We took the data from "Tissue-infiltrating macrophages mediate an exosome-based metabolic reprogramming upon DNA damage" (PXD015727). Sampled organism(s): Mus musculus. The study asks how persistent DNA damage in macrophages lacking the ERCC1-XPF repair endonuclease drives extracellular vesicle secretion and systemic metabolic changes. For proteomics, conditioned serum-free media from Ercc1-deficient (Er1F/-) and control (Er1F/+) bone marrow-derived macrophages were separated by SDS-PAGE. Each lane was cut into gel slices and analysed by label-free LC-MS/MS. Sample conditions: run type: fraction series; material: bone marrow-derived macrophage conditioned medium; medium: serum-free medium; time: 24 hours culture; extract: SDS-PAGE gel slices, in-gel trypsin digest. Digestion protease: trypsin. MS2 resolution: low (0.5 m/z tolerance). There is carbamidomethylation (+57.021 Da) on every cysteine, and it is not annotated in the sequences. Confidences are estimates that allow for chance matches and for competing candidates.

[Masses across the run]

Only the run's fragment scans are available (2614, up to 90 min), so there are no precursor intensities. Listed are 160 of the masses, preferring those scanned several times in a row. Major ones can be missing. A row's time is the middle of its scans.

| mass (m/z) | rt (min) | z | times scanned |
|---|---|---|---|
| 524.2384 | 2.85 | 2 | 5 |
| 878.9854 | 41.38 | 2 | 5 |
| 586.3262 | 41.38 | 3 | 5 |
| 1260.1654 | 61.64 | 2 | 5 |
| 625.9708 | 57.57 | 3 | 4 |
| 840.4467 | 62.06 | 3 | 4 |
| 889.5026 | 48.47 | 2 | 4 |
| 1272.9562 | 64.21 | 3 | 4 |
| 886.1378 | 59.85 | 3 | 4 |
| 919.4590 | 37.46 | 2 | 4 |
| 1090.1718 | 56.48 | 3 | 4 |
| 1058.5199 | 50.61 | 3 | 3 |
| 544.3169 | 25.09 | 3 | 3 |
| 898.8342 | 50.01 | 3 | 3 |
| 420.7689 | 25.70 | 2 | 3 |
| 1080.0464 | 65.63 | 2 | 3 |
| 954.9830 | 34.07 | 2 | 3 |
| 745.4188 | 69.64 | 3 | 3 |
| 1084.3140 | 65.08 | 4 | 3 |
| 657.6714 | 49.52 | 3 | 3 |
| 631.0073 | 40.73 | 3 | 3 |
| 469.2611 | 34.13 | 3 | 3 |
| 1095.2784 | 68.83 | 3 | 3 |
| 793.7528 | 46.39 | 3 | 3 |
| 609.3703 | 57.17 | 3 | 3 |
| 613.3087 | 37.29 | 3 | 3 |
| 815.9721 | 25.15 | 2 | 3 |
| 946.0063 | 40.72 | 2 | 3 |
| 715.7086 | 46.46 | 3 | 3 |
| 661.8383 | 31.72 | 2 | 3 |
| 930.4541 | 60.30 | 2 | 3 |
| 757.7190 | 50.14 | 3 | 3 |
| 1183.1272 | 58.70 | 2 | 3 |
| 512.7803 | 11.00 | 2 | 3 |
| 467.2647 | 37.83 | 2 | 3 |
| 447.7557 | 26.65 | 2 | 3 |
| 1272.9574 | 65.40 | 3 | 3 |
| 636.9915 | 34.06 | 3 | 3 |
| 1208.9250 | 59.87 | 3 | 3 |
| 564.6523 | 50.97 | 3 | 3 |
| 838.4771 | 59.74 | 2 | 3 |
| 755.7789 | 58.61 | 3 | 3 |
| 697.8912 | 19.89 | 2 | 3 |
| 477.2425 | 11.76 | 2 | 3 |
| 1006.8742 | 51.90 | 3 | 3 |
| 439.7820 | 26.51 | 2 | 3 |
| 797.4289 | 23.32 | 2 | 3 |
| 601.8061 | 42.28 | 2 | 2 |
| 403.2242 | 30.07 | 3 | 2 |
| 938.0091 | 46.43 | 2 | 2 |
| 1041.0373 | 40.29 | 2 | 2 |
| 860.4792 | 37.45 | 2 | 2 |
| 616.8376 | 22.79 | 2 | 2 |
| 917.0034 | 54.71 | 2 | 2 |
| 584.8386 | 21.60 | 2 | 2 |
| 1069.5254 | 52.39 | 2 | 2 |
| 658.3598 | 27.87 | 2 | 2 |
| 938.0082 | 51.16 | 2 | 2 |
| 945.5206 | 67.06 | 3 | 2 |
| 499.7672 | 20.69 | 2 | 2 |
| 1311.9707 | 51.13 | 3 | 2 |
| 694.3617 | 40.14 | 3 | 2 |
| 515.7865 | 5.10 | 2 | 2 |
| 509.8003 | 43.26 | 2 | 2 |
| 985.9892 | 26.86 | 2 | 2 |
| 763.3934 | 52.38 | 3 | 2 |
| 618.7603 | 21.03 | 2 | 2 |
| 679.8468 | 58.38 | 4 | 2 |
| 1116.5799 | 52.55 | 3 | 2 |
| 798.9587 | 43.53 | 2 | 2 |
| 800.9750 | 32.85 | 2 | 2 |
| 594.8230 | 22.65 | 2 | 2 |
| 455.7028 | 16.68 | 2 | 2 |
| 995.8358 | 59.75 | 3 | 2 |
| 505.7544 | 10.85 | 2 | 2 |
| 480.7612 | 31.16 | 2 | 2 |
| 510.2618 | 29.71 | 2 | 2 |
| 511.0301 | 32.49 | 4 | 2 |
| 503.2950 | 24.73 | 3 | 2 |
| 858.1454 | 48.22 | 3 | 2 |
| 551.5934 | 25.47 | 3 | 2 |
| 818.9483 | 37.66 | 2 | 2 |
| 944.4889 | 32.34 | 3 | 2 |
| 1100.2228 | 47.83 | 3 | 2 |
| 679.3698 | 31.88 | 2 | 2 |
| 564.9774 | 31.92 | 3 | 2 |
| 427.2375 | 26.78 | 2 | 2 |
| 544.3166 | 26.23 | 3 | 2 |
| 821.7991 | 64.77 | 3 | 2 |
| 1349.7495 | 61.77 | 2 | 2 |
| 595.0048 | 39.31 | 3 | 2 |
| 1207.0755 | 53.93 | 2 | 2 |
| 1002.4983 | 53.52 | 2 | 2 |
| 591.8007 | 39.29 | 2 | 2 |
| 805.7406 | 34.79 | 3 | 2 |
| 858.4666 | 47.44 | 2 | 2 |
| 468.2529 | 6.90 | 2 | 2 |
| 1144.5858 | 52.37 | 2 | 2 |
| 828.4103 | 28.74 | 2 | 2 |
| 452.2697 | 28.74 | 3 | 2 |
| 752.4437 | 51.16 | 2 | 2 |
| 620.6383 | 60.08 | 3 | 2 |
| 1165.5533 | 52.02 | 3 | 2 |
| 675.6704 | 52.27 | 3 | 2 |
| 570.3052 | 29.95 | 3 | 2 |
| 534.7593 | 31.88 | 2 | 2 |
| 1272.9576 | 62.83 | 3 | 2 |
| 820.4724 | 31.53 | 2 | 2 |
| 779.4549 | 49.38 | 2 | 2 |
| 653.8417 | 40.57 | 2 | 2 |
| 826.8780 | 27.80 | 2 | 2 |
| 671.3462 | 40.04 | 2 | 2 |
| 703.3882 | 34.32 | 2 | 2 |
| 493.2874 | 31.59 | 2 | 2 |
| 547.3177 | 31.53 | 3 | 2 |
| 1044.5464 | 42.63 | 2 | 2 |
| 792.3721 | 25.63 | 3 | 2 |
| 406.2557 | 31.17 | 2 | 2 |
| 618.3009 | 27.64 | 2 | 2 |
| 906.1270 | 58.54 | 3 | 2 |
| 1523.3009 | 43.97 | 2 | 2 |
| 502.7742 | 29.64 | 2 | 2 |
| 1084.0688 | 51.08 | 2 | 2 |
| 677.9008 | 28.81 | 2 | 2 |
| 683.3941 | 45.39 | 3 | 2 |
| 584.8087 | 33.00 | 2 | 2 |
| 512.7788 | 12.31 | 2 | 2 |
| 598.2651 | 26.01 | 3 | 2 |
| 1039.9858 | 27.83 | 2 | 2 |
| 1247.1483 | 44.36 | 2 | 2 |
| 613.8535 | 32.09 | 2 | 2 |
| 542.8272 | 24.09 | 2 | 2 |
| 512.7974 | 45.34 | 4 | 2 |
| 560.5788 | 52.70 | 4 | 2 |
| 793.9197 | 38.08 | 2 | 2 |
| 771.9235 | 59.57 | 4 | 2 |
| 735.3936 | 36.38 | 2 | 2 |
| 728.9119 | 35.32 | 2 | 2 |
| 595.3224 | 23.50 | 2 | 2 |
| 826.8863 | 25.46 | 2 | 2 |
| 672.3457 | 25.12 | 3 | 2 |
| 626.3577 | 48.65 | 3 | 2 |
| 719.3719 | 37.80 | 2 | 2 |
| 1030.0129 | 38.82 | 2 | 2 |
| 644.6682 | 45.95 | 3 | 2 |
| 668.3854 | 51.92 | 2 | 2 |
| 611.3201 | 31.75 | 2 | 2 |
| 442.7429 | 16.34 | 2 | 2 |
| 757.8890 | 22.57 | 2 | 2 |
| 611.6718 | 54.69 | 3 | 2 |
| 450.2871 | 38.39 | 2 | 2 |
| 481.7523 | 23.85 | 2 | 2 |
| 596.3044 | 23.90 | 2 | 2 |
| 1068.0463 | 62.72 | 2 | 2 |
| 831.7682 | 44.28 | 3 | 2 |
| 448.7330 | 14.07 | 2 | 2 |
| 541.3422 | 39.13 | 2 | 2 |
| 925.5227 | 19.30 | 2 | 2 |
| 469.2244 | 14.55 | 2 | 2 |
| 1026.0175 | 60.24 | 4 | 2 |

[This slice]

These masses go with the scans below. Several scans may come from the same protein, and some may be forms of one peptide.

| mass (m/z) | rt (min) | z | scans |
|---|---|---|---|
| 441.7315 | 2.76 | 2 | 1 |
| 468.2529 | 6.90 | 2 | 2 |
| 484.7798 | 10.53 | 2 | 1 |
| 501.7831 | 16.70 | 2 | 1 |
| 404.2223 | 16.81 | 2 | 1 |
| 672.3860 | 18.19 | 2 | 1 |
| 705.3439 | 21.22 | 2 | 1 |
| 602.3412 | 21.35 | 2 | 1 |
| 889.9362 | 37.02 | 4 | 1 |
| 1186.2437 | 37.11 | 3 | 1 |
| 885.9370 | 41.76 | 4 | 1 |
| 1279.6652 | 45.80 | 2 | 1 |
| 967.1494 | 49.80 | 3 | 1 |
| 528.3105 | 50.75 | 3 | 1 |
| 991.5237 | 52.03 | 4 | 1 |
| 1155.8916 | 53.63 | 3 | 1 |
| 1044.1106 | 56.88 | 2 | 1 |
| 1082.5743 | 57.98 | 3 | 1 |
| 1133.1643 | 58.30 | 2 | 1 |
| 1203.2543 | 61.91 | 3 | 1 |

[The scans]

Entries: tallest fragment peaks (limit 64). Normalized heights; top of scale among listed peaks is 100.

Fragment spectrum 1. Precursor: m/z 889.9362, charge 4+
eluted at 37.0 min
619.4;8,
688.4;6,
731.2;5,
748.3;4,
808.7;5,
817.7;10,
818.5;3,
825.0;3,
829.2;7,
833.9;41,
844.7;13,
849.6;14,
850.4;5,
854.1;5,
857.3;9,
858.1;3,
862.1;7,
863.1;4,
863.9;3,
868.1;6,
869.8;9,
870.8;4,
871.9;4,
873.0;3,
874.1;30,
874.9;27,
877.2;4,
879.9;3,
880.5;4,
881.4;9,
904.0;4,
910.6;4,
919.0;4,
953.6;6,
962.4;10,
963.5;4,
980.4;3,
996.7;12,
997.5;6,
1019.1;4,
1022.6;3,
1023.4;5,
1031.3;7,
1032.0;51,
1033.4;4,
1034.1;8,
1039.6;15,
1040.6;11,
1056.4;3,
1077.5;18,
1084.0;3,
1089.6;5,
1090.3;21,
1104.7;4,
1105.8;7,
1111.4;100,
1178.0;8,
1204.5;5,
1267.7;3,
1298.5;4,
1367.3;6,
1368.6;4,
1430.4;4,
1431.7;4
Best hit: LITLEEEM(+15.99)TKYKPESDELTAEKITEFCHR (99%)
Fragment matches: [(1090.3, "y8"), (1077.5, "y26+++"), (1039.6, "y25+++"), (849.6, "y6"), (996.7, "y24+++"), (962.4, "y7"), (817.7, "y13++ or b21-NH3+++"), (619.4, "y4"), (1204.5, "b10"), (850.4, "y6 isotope"), (963.5, "y7 isotope"), (748.3, "y5")]

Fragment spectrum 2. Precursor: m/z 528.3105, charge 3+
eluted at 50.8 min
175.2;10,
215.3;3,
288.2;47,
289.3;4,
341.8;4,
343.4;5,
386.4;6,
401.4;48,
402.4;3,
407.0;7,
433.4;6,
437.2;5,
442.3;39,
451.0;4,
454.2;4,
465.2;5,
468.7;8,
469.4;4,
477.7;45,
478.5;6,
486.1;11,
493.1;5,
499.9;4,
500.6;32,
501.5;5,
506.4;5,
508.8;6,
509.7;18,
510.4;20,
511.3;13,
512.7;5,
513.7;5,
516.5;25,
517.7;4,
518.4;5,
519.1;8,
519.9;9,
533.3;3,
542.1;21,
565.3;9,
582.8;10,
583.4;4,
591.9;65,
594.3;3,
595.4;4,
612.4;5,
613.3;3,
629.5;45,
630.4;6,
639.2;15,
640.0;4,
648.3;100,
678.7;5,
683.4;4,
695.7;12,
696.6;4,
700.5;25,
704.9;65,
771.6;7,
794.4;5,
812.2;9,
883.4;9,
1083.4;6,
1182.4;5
Best hit: QVLLSAAEAAEVILR (99%)
Fragment matches: [(648.3, "b13++"), (704.9, "b14++"), (591.9, "b12++"), (401.4, "y3"), (288.2, "y2"), (629.5, "y5"), (477.7, "b10++"), (442.3, "b9++"), (500.6, "y4"), (700.5, "y6"), (542.1, "b11++"), (582.8, "b12-H2O++"), (175.2, "y1"), (565.3, "y11++"), (883.4, "b9"), (468.7, "b10-H2O++"), (771.6, "y7"), (407.0, "b8++"), (630.4, "y5 isotope"), (386.4, "y7++"), (1083.4, "b11"), (433.4, "b9-H2O++"), (501.5, "y4 isotope"), (437.2, "b4-NH3"), (678.7, "y13++"), (451.0, "y8++"), (595.4, "b6-NH3"), (454.2, "b4"), (402.4, "y3 isotope")]

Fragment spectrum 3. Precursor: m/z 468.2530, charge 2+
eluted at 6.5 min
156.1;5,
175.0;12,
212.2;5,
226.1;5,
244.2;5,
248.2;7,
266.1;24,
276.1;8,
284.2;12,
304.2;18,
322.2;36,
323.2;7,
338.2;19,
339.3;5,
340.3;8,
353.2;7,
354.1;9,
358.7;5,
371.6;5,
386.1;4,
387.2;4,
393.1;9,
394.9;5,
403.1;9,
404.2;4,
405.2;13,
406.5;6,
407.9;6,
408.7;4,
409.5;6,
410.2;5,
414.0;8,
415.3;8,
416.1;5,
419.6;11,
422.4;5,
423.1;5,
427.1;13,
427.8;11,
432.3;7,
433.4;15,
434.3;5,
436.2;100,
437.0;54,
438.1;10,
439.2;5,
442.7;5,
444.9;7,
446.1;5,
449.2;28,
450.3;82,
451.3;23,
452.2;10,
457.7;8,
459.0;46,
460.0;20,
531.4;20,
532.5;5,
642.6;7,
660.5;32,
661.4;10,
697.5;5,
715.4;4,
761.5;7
Best hit: M(+15.99)KEKVER (99%)
Fragment matches: [(459.0, "p-H2O++"), (660.5, "y5"), (266.1, "y4++"), (531.4, "y4"), (304.2, "y2"), (405.2, "b3"), (175.0, "y1"), (661.4, "y5 isotope"), (403.1, "y3"), (276.1, "b2"), (248.2, "a2"), (761.5, "b6"), (532.5, "y4 isotope"), (387.2, "b3-H2O")]

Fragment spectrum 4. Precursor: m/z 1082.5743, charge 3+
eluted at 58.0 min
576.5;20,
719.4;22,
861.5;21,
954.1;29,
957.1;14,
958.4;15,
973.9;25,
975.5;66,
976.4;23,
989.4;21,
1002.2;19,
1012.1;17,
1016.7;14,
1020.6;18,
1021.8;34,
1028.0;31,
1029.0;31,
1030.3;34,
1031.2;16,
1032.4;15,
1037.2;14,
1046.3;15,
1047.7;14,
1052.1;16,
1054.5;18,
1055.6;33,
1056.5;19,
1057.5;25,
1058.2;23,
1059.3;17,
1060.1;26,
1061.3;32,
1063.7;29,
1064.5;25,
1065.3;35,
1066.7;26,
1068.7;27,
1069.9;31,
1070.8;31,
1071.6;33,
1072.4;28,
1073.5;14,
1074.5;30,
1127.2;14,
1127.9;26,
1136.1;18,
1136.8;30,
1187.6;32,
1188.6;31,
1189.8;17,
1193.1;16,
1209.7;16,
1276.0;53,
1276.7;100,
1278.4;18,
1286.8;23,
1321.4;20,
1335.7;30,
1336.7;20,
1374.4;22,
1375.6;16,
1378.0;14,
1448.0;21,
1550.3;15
Best hit: YTLNILEDIGGGQKVNDDIIVNWVNTTLK (90%)
Fragment matches: [(975.5, "y8"), (1030.3, "b19++"), (1187.6, "y10"), (1335.7, "b24++"), (1074.5, "y9"), (973.9, "b18++"), (976.4, "y8 isotope"), (861.5, "y7"), (1321.4, "y24++"), (1136.1, "b21++"), (1193.1, "b22++"), (1550.3, "b28++"), (958.4, "y8-NH3"), (1378.0, "y25++"), (1127.2, "b21-H2O++")]

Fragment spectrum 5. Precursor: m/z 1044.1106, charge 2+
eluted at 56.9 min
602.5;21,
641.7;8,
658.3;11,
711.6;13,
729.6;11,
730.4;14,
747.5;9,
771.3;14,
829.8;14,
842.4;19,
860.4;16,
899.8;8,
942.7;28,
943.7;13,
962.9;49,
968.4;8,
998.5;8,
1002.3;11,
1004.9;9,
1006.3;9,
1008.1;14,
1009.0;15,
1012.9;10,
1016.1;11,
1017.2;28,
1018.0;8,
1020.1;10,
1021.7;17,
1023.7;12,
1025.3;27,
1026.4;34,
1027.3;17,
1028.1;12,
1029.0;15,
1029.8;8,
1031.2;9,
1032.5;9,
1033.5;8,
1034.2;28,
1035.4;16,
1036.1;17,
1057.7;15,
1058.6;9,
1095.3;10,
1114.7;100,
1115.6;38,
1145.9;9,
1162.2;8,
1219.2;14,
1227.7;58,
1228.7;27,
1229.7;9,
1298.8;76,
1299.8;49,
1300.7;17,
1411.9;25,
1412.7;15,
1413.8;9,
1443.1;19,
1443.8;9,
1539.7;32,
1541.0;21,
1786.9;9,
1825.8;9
Best hit: LSSFIGAIAIGDLVKSTLGPK (99%)
Fragment matches: [(1114.7, "y11"), (1298.8, "y13"), (1227.7, "y12"), (1299.8, "y13 isotope"), (1115.6, "y11 isotope"), (942.7, "y9"), (1228.7, "y12 isotope"), (1411.9, "y14"), (602.5, "y6"), (1412.7, "y14 isotope"), (1057.7, "y10"), (730.4, "y7"), (943.7, "y9 isotope"), (1058.6, "y10 isotope")]

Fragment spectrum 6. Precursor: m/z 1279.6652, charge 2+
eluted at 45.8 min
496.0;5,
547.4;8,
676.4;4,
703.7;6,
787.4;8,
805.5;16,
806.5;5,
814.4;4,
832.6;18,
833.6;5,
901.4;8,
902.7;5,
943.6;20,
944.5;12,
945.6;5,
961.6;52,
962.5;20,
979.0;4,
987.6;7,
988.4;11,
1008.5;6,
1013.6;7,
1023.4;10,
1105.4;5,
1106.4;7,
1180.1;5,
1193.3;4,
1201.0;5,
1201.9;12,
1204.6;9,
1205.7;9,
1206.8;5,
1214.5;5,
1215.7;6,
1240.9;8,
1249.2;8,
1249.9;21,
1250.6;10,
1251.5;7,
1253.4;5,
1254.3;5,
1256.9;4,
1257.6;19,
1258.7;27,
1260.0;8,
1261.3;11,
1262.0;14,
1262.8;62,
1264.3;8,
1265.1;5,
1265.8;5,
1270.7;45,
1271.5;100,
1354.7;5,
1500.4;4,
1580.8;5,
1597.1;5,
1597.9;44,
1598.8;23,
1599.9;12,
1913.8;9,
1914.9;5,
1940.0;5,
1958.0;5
Best hit: (+42.01)-ASLSLAPVNIFKAGADEERAETAR (90%)
Fragment matches: [(961.6, "y8"), (1270.7, "p-H2O++"), (1597.9, "b16"), (1258.7, "y12-NH3"), (1598.8, "b16 isotope"), (943.6, "y8-H2O"), (962.5, "y8 isotope"), (1257.6, "y12-H2O"), (832.6, "y7 or y15++"), (944.5, "y8-H2O isotope"), (1023.4, "y19++"), (1204.6, "y11"), (547.4, "y5"), (987.6, "y18++"), (1008.5, "b10"), (1265.8, "b12-H2O"), (1354.7, "b13"), (1580.8, "b16-NH3"), (814.4, "y7-H2O")]

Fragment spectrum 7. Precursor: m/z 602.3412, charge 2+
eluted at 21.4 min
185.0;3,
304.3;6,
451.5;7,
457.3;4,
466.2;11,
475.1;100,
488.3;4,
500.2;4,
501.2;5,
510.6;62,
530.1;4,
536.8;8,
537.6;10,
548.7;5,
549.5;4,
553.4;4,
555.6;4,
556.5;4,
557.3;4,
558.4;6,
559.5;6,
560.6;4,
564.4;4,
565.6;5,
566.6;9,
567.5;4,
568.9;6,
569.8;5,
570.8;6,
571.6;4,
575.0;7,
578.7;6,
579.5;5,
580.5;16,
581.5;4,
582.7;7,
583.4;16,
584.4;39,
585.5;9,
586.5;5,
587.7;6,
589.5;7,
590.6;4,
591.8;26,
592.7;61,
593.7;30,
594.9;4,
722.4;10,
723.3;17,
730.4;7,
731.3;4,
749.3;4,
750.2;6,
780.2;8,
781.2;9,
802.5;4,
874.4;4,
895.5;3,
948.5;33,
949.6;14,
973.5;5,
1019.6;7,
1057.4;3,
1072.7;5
Best hit: ALAPEYAKAAAK (99%)
Fragment matches: [(475.1, "y9++"), (510.6, "y10++"), (948.5, "y9"), (949.6, "y9 isotope"), (722.4, "y7"), (566.6, "y11++"), (1019.6, "y10"), (488.3, "y5"), (1057.4, "b11"), (185.0, "b2")]

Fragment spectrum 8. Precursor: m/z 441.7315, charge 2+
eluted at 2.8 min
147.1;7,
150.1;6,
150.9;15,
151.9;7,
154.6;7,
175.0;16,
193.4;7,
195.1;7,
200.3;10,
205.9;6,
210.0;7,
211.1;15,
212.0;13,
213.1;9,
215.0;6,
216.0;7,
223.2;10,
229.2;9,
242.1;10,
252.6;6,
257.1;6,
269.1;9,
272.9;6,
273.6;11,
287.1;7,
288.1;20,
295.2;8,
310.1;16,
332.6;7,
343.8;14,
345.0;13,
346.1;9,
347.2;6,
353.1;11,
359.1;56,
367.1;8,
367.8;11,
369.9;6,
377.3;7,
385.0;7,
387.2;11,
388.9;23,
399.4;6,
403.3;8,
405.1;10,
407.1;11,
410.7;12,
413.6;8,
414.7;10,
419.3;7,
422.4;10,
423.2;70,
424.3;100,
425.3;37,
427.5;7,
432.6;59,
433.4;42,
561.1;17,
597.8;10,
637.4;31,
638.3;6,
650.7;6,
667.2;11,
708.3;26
Best hit: TGGGGGHLAR (55%)
Fragment matches: [(432.6, "p-H2O++"), (359.1, "y3"), (637.4, "b8"), (708.3, "b9"), (175.0, "y1"), (387.2, "b6"), (667.2, "y7"), (216.0, "b3"), (638.3, "b8 isotope")]

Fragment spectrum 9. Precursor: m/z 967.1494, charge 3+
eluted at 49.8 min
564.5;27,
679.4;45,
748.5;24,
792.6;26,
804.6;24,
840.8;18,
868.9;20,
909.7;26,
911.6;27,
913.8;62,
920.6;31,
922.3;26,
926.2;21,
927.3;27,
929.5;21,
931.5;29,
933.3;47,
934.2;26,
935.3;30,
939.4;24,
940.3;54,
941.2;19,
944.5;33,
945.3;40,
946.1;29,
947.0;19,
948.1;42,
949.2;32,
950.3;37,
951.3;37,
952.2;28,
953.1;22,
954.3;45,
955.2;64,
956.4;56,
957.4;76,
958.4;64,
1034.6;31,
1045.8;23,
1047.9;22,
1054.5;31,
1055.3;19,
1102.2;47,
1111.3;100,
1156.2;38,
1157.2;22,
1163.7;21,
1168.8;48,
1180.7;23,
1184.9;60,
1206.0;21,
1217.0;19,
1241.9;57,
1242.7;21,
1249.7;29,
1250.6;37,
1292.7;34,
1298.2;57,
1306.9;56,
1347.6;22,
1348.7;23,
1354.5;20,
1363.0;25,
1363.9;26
Best hit: GVSCQFGPDVTKAFLEENQLDYIIR (99%)
Fragment matches: [(1111.3, "y19++ or b20++"), (1184.9, "y20++"), (1306.9, "b23++"), (1168.8, "b21++"), (933.3, "b17++"), (679.4, "y5"), (1292.7, "y10"), (1054.5, "b19++"), (920.6, "y7"), (1034.6, "y8"), (564.5, "y4"), (927.3, "y15++"), (792.6, "y6"), (804.6, "b15++"), (1045.8, "b19-H2O++"), (1348.7, "b13 isotope"), (1347.6, "b13"), (1163.7, "y9"), (868.9, "b16++")]

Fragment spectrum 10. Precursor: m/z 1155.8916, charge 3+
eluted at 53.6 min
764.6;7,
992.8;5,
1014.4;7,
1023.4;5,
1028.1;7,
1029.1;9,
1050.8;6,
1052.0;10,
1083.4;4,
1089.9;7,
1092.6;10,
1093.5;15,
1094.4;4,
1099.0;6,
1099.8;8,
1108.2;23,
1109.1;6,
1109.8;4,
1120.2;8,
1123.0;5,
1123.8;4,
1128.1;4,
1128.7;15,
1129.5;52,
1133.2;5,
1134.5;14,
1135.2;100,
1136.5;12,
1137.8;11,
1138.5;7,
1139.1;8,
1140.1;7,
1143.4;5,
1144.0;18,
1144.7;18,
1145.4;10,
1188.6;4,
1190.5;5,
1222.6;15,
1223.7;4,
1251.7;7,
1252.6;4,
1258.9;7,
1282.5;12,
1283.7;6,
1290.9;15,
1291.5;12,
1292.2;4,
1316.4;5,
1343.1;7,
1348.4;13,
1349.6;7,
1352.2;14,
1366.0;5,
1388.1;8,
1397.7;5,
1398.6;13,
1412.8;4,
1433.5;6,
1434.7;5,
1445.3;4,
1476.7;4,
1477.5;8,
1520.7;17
Best hit: EALLSSAVDHGSDEARFWQDLM(+15.99)NIAGTTLSSK (90%)
Fragment matches: [(1108.2, "b20++"), (1290.9, "y23++"), (1348.4, "y24++"), (1282.5, "b13"), (1092.6, "y19++"), (1251.7, "y12"), (764.6, "y8"), (1028.1, "y18++"), (1138.5, "y11"), (1283.7, "b13 isotope"), (1023.4, "b10"), (1397.7, "y25++"), (1252.6, "y12 isotope")]

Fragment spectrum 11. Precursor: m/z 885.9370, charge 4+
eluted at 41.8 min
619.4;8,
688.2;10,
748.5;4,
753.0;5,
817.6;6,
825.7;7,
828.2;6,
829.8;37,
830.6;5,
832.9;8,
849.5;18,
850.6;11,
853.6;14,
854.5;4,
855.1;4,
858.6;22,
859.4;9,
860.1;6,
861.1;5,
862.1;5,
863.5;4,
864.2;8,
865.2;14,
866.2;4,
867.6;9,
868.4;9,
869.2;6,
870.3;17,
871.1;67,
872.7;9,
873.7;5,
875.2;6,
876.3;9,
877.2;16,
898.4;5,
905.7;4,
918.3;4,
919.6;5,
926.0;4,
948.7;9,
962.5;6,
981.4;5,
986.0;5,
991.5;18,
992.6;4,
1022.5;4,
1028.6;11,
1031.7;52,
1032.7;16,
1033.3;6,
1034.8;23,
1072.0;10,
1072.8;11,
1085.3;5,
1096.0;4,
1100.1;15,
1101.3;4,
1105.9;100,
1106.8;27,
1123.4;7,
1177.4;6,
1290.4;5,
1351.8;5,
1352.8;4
Compared with scan 1, the neutral mass is about 16.00 Da lighter. The peaks in common include that scan's y4, y5, y6 and y7. Shifted by that mass, divided by the ion's charge: that scan's y24+++ to 991.5, y26+++ to 1072.0.
Best hit: LITLEEEMTKYKPESDELTAEKITEFCHR (99%)
Fragment matches: [(1105.9, "y27+++"), (1031.7, "y17++"), (849.5, "y6"), (991.5, "y24+++"), (853.6, "b14++"), (850.6, "y6 isotope"), (1072.0, "y26+++"), (688.2, "y17+++"), (619.4, "y4"), (962.5, "y7"), (1351.8, "b11"), (1352.8, "b11 isotope"), (748.5, "y5")]

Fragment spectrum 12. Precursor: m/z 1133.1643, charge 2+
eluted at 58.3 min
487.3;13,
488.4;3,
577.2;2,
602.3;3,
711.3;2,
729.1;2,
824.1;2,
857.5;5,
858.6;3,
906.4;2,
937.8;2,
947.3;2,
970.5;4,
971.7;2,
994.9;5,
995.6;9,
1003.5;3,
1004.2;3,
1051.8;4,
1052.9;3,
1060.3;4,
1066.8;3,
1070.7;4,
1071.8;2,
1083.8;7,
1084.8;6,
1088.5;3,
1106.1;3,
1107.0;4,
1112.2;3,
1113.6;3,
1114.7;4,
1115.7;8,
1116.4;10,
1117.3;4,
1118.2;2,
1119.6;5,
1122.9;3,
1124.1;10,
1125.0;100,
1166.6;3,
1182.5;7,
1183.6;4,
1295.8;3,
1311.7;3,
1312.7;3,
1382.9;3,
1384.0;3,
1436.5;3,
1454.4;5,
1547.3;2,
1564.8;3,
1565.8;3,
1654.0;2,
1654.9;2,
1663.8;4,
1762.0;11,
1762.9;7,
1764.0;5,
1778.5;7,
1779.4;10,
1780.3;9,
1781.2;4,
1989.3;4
Relative to scan 2, this peptide measures about 682.40 Da heavier. Shifted by that mass: that scan's y1 to 857.5 (y7 here), y2 to 970.5 (y8 here), y5 to 1311.7 (y11 here), y6 to 1382.9 (y12 here).
Best hit: QVLLSAAEAAEVILRVDNIIK (99%)
Fragment matches: [(1125.0, "p-NH3++"), (487.3, "y4"), (1762.0, "b17-NH3"), (1124.1, "p-H2O++"), (1762.9, "b17-NH3 isotope"), (1182.5, "b12"), (857.5, "y7"), (970.5, "y8"), (1183.6, "b12 isotope"), (1663.8, "b16"), (1311.7, "y11"), (488.4, "y4 isotope"), (858.6, "y7 isotope"), (602.3, "y5"), (1382.9, "y12"), (1295.8, "b13"), (971.7, "y8 isotope"), (1654.0, "y15"), (1654.9, "y15 isotope")]

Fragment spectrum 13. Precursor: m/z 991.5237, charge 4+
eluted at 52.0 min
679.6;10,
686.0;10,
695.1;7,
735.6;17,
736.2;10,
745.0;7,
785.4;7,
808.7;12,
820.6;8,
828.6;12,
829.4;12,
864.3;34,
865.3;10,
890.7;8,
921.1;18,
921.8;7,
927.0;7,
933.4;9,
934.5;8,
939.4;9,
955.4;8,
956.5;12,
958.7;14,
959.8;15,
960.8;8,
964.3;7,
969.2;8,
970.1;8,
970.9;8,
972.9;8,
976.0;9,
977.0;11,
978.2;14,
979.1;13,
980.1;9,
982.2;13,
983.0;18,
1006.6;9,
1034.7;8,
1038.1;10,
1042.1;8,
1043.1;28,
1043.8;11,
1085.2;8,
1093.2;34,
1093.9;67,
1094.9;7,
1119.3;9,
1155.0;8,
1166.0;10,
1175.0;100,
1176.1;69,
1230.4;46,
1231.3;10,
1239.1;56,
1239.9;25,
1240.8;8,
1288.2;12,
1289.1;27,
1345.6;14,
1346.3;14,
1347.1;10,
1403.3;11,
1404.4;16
Best hit: TKILSQELIAFIESSLEDGNLQETVSAISTALGDIEK (60%)
Fragment matches: [(1239.1, "y24++"), (829.4, "y8-NH3"), (1038.1, "b19++"), (679.6, "b12++"), (933.4, "y9")]

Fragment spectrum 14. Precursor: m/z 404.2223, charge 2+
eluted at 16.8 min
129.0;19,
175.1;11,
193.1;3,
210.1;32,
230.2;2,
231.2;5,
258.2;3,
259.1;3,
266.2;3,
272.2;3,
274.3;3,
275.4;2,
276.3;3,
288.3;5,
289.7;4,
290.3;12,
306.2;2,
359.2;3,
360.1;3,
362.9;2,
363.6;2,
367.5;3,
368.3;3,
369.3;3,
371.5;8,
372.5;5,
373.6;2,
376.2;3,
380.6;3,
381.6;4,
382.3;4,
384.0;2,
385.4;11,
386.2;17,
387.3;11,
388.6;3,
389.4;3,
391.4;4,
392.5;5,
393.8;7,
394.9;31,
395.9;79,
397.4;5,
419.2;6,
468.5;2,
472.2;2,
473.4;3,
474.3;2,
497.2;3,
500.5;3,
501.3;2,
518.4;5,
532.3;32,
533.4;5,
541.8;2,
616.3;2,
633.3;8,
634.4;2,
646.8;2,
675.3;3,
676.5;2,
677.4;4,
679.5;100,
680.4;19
Best hit: SSTIIMR (50%); alternatively SSPFLTR (10%)
Fragment matches under the best match: [(532.3, "y4"), (394.9, "p-H2O++"), (175.1, "y1 or b2"), (633.3, "y5 or b6"), (419.2, "y3"), (533.4, "y4 isotope"), (306.2, "y2")]

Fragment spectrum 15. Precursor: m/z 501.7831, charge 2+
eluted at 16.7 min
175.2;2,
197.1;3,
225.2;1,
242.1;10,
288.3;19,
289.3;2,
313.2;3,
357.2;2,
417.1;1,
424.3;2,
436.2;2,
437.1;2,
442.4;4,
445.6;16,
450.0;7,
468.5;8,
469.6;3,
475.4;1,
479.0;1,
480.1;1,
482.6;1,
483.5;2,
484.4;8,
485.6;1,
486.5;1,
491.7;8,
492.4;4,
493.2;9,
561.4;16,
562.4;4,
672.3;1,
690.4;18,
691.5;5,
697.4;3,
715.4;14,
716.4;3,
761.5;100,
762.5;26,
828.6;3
Best hit: LKAEGSEIR (99%)
Fragment matches: [(761.5, "y7"), (762.5, "y7 isotope"), (288.3, "y2"), (690.4, "y6"), (561.4, "y5"), (445.6, "y8++"), (715.4, "b7"), (242.1, "b2"), (493.2, "p-H2O++"), (691.5, "y6 isotope"), (562.4, "y5 isotope"), (442.4, "b4"), (313.2, "b3"), (697.4, "b7-H2O"), (716.4, "b7 isotope"), (828.6, "b8"), (175.2, "y1")]

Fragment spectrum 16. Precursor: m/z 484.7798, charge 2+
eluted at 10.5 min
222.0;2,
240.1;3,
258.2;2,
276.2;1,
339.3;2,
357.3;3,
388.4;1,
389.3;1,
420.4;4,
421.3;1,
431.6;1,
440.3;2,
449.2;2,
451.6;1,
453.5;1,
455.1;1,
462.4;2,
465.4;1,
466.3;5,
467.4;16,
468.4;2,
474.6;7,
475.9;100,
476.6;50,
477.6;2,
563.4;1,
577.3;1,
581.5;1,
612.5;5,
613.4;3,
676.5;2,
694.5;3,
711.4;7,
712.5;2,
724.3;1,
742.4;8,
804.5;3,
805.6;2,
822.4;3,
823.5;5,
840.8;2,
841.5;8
Best hit: EKVSHLQK (99%)
Fragment matches: [(475.9, "p-H2O++"), (711.4, "y6"), (420.4, "y7++"), (240.1, "b2-H2O"), (804.5, "b7-H2O"), (357.3, "b3"), (822.4, "b7"), (339.3, "b3-H2O"), (712.5, "y6 isotope"), (676.5, "b6-H2O"), (805.6, "b7-H2O isotope")]

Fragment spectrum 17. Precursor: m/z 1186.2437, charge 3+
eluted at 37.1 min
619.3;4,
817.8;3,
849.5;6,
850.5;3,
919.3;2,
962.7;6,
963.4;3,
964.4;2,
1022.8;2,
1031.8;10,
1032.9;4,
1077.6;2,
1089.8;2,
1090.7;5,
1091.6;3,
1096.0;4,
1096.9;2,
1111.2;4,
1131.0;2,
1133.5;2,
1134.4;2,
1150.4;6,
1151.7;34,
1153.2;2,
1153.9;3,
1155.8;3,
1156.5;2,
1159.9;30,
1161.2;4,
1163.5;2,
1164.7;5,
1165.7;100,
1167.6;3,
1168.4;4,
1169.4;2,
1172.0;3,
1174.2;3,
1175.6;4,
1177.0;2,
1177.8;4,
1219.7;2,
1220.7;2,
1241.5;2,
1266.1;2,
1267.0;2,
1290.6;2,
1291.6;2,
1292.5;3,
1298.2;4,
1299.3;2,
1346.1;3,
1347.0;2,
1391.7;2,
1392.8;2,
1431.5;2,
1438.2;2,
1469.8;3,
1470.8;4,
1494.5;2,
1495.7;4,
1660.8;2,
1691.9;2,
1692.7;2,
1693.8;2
Same neutral mass as scan 1, at another charge and at about the same time. Recurring here: scan 1's y4, y6 and y8.
Best hit: LITLEEEM(+15.99)TKYKPESDELTAEKITEFCHR (99%)
Fragment matches: [(1031.8, "y17++"), (849.5, "y6"), (1090.7, "y8"), (1495.7, "b12"), (619.3, "y4"), (1298.2, "b22++"), (1469.8, "b25++"), (1091.6, "y8 isotope"), (850.5, "y6 isotope"), (1691.9, "b28++"), (1290.6, "y10"), (1134.4, "b19++"), (1494.5, "y24++"), (1291.6, "y10 isotope")]

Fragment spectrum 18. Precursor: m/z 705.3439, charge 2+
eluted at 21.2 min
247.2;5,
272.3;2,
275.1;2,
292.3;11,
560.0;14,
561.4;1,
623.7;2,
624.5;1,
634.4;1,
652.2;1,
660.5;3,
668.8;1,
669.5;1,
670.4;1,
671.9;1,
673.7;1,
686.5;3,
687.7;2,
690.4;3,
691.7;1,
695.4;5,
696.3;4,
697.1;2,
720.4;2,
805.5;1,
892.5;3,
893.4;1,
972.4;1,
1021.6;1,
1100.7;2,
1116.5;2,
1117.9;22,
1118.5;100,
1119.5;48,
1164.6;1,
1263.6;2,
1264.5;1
Best hit: YKPESDELTAEK (99%)
Fragment matches: [(1118.5, "y10"), (1119.5, "y10 isotope"), (560.0, "y10++"), (292.3, "b2"), (892.5, "y8"), (690.4, "y6"), (720.4, "b6"), (1263.6, "b11"), (561.4, "y5"), (1264.5, "b11 isotope"), (893.4, "y8 isotope")]

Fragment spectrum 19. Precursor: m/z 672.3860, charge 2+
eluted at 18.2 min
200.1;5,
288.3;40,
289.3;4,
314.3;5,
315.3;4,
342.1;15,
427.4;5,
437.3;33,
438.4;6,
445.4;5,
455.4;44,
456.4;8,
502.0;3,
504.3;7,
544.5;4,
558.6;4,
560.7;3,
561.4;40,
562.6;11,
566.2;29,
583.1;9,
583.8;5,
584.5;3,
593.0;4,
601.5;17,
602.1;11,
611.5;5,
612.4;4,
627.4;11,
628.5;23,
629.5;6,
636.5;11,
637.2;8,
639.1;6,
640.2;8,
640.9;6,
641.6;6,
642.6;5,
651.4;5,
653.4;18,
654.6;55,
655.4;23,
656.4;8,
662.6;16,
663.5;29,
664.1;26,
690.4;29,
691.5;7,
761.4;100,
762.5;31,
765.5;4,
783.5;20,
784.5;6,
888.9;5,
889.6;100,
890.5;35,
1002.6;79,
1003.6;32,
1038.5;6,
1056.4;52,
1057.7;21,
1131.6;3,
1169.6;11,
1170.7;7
Against scan 15, the neutral mass is about 341.21 Da heavier. Shared peaks include scan 15's y2, y5, y6, y7 and y8++. Shifted by that mass: that scan's b3 to 654.6 (b7 here), b4 to 783.5 (b8 here), b8 to 1169.6 (b12 here).
Best hit: AAAKLKAEGSEIR (99%)
Fragment matches: [(761.4, "y7"), (889.6, "y8"), (1002.6, "y9"), (654.6, "b7"), (455.4, "b5"), (561.4, "y5"), (288.3, "y2"), (890.5, "y8 isotope"), (437.3, "b5-H2O"), (1003.6, "y9 isotope"), (762.5, "y7 isotope"), (663.5, "p-H2O++"), (566.2, "y10++"), (690.4, "y6"), (655.4, "b7 isotope"), (783.5, "b8"), (601.5, "y11++"), (636.5, "b7-H2O"), (1169.6, "b12"), (456.4, "b5 isotope"), (637.2, "y12++"), (1170.7, "b12 isotope"), (504.3, "y4"), (691.5, "y6 isotope"), (784.5, "b8 isotope"), (314.3, "a4"), (427.4, "a5"), (445.4, "y8++"), (765.5, "b8-H2O"), (502.0, "y9++")]

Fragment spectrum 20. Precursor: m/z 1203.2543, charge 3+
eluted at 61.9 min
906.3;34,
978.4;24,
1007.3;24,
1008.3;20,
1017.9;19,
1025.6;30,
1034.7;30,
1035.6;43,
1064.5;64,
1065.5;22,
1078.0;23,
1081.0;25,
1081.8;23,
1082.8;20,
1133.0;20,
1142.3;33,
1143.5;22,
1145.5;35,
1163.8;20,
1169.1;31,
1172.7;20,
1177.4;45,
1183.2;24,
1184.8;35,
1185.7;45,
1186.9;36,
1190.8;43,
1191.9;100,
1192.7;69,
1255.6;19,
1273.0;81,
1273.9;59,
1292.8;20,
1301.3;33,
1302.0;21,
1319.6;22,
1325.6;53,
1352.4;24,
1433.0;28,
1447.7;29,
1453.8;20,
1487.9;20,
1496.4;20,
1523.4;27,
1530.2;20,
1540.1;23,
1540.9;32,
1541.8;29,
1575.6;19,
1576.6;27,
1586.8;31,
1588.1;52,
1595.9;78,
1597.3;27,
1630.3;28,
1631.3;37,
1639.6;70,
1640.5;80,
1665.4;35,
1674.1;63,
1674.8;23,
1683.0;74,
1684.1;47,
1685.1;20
Best hit: DAFQQIKDLFLQGAYDTISQNFGTCQSLSSPK (90%)
Fragment matches: [(1273.0, "b22++"), (1595.9, "b28++"), (1683.0, "b30++"), (1639.6, "b29++"), (1064.5, "y10"), (1325.6, "y12"), (1145.5, "y21++"), (906.3, "y8"), (1142.3, "b20++"), (1301.3, "b23++"), (1540.9, "y14"), (1034.7, "b18++"), (1541.8, "y14 isotope"), (1447.7, "b12"), (1630.3, "b29-H2O++"), (1081.0, "y20++"), (978.4, "b17++"), (1007.3, "y9"), (1078.0, "b19++"), (1065.5, "y10 isotope"), (1319.6, "b11"), (1530.2, "b27-H2O++"), (1453.8, "y13")]

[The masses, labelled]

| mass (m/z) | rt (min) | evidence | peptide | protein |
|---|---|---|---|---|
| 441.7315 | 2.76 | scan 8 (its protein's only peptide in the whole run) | TGGGGGHLAR (uncertain) | Bptf, if the peptide is right (rests on one peptide) |
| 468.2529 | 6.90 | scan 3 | M(+15.99)KEKVER | Cct2 |
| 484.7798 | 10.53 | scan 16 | EKVSHLQK | Lpl |
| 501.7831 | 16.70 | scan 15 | LKAEGSEIR | P4hb |
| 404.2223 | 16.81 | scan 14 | SSTIIMR (only a guess) | - |
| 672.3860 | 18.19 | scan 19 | AAAKLKAEGSEIR | P4hb |
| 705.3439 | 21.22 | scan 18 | YKPESDELTAEK | P4hb |
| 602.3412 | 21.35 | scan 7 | ALAPEYAKAAAK | P4hb |
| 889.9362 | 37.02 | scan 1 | LITLEEEM(+15.99)TKYKPESDELTAEKITEFCHR | P4hb |
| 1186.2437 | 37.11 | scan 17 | LITLEEEM(+15.99)TKYKPESDELTAEKITEFCHR | P4hb |
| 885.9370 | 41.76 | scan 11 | LITLEEEMTKYKPESDELTAEKITEFCHR | P4hb |
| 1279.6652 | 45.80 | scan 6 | (+42.01)-ASLSLAPVNIFKAGADEERAETAR | Cct2 |
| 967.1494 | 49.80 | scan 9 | GVSCQFGPDVTKAFLEENQLDYIIR | Ppp5c |
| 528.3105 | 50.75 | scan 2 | QVLLSAAEAAEVILR | Cct2 |
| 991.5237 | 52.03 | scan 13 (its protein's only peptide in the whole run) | TKILSQELIAFIESSLEDGNLQETVSAISTALGDIEK (uncertain) | Irgb9b8 (A0A1G5SJ58), if the peptide is right (rests on one peptide) |
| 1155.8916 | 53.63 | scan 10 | EALLSSAVDHGSDEARFWQDLM(+15.99)NIAGTTLSSK | Cct2 |
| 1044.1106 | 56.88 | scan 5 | LSSFIGAIAIGDLVKSTLGPK | Cct2 |
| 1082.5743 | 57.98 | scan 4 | YTLNILEDIGGGQKVNDDIIVNWVNTTLK | Lcp1 |
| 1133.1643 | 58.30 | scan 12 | QVLLSAAEAAEVILRVDNIIK | Cct2 |
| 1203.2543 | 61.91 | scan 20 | DAFQQIKDLFLQGAYDTISQNFGTCQSLSSPK | Dpp7 |

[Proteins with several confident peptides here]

- Scans 1, 7, 11, 15, 17, 18 and 19: 5 peptides of Protein disulfide-isomerase (P4hb, P09103). These scans cover residues 60-80 and 319-347 of its 509 residues.
- Scans 2, 3, 5, 6, 10 and 12: 6 peptides of T-complex protein 1 subunit beta (Cct2, P80314). These scans cover residues 2-46, 139-170, 275-281 and 502-522 of its 535 residues.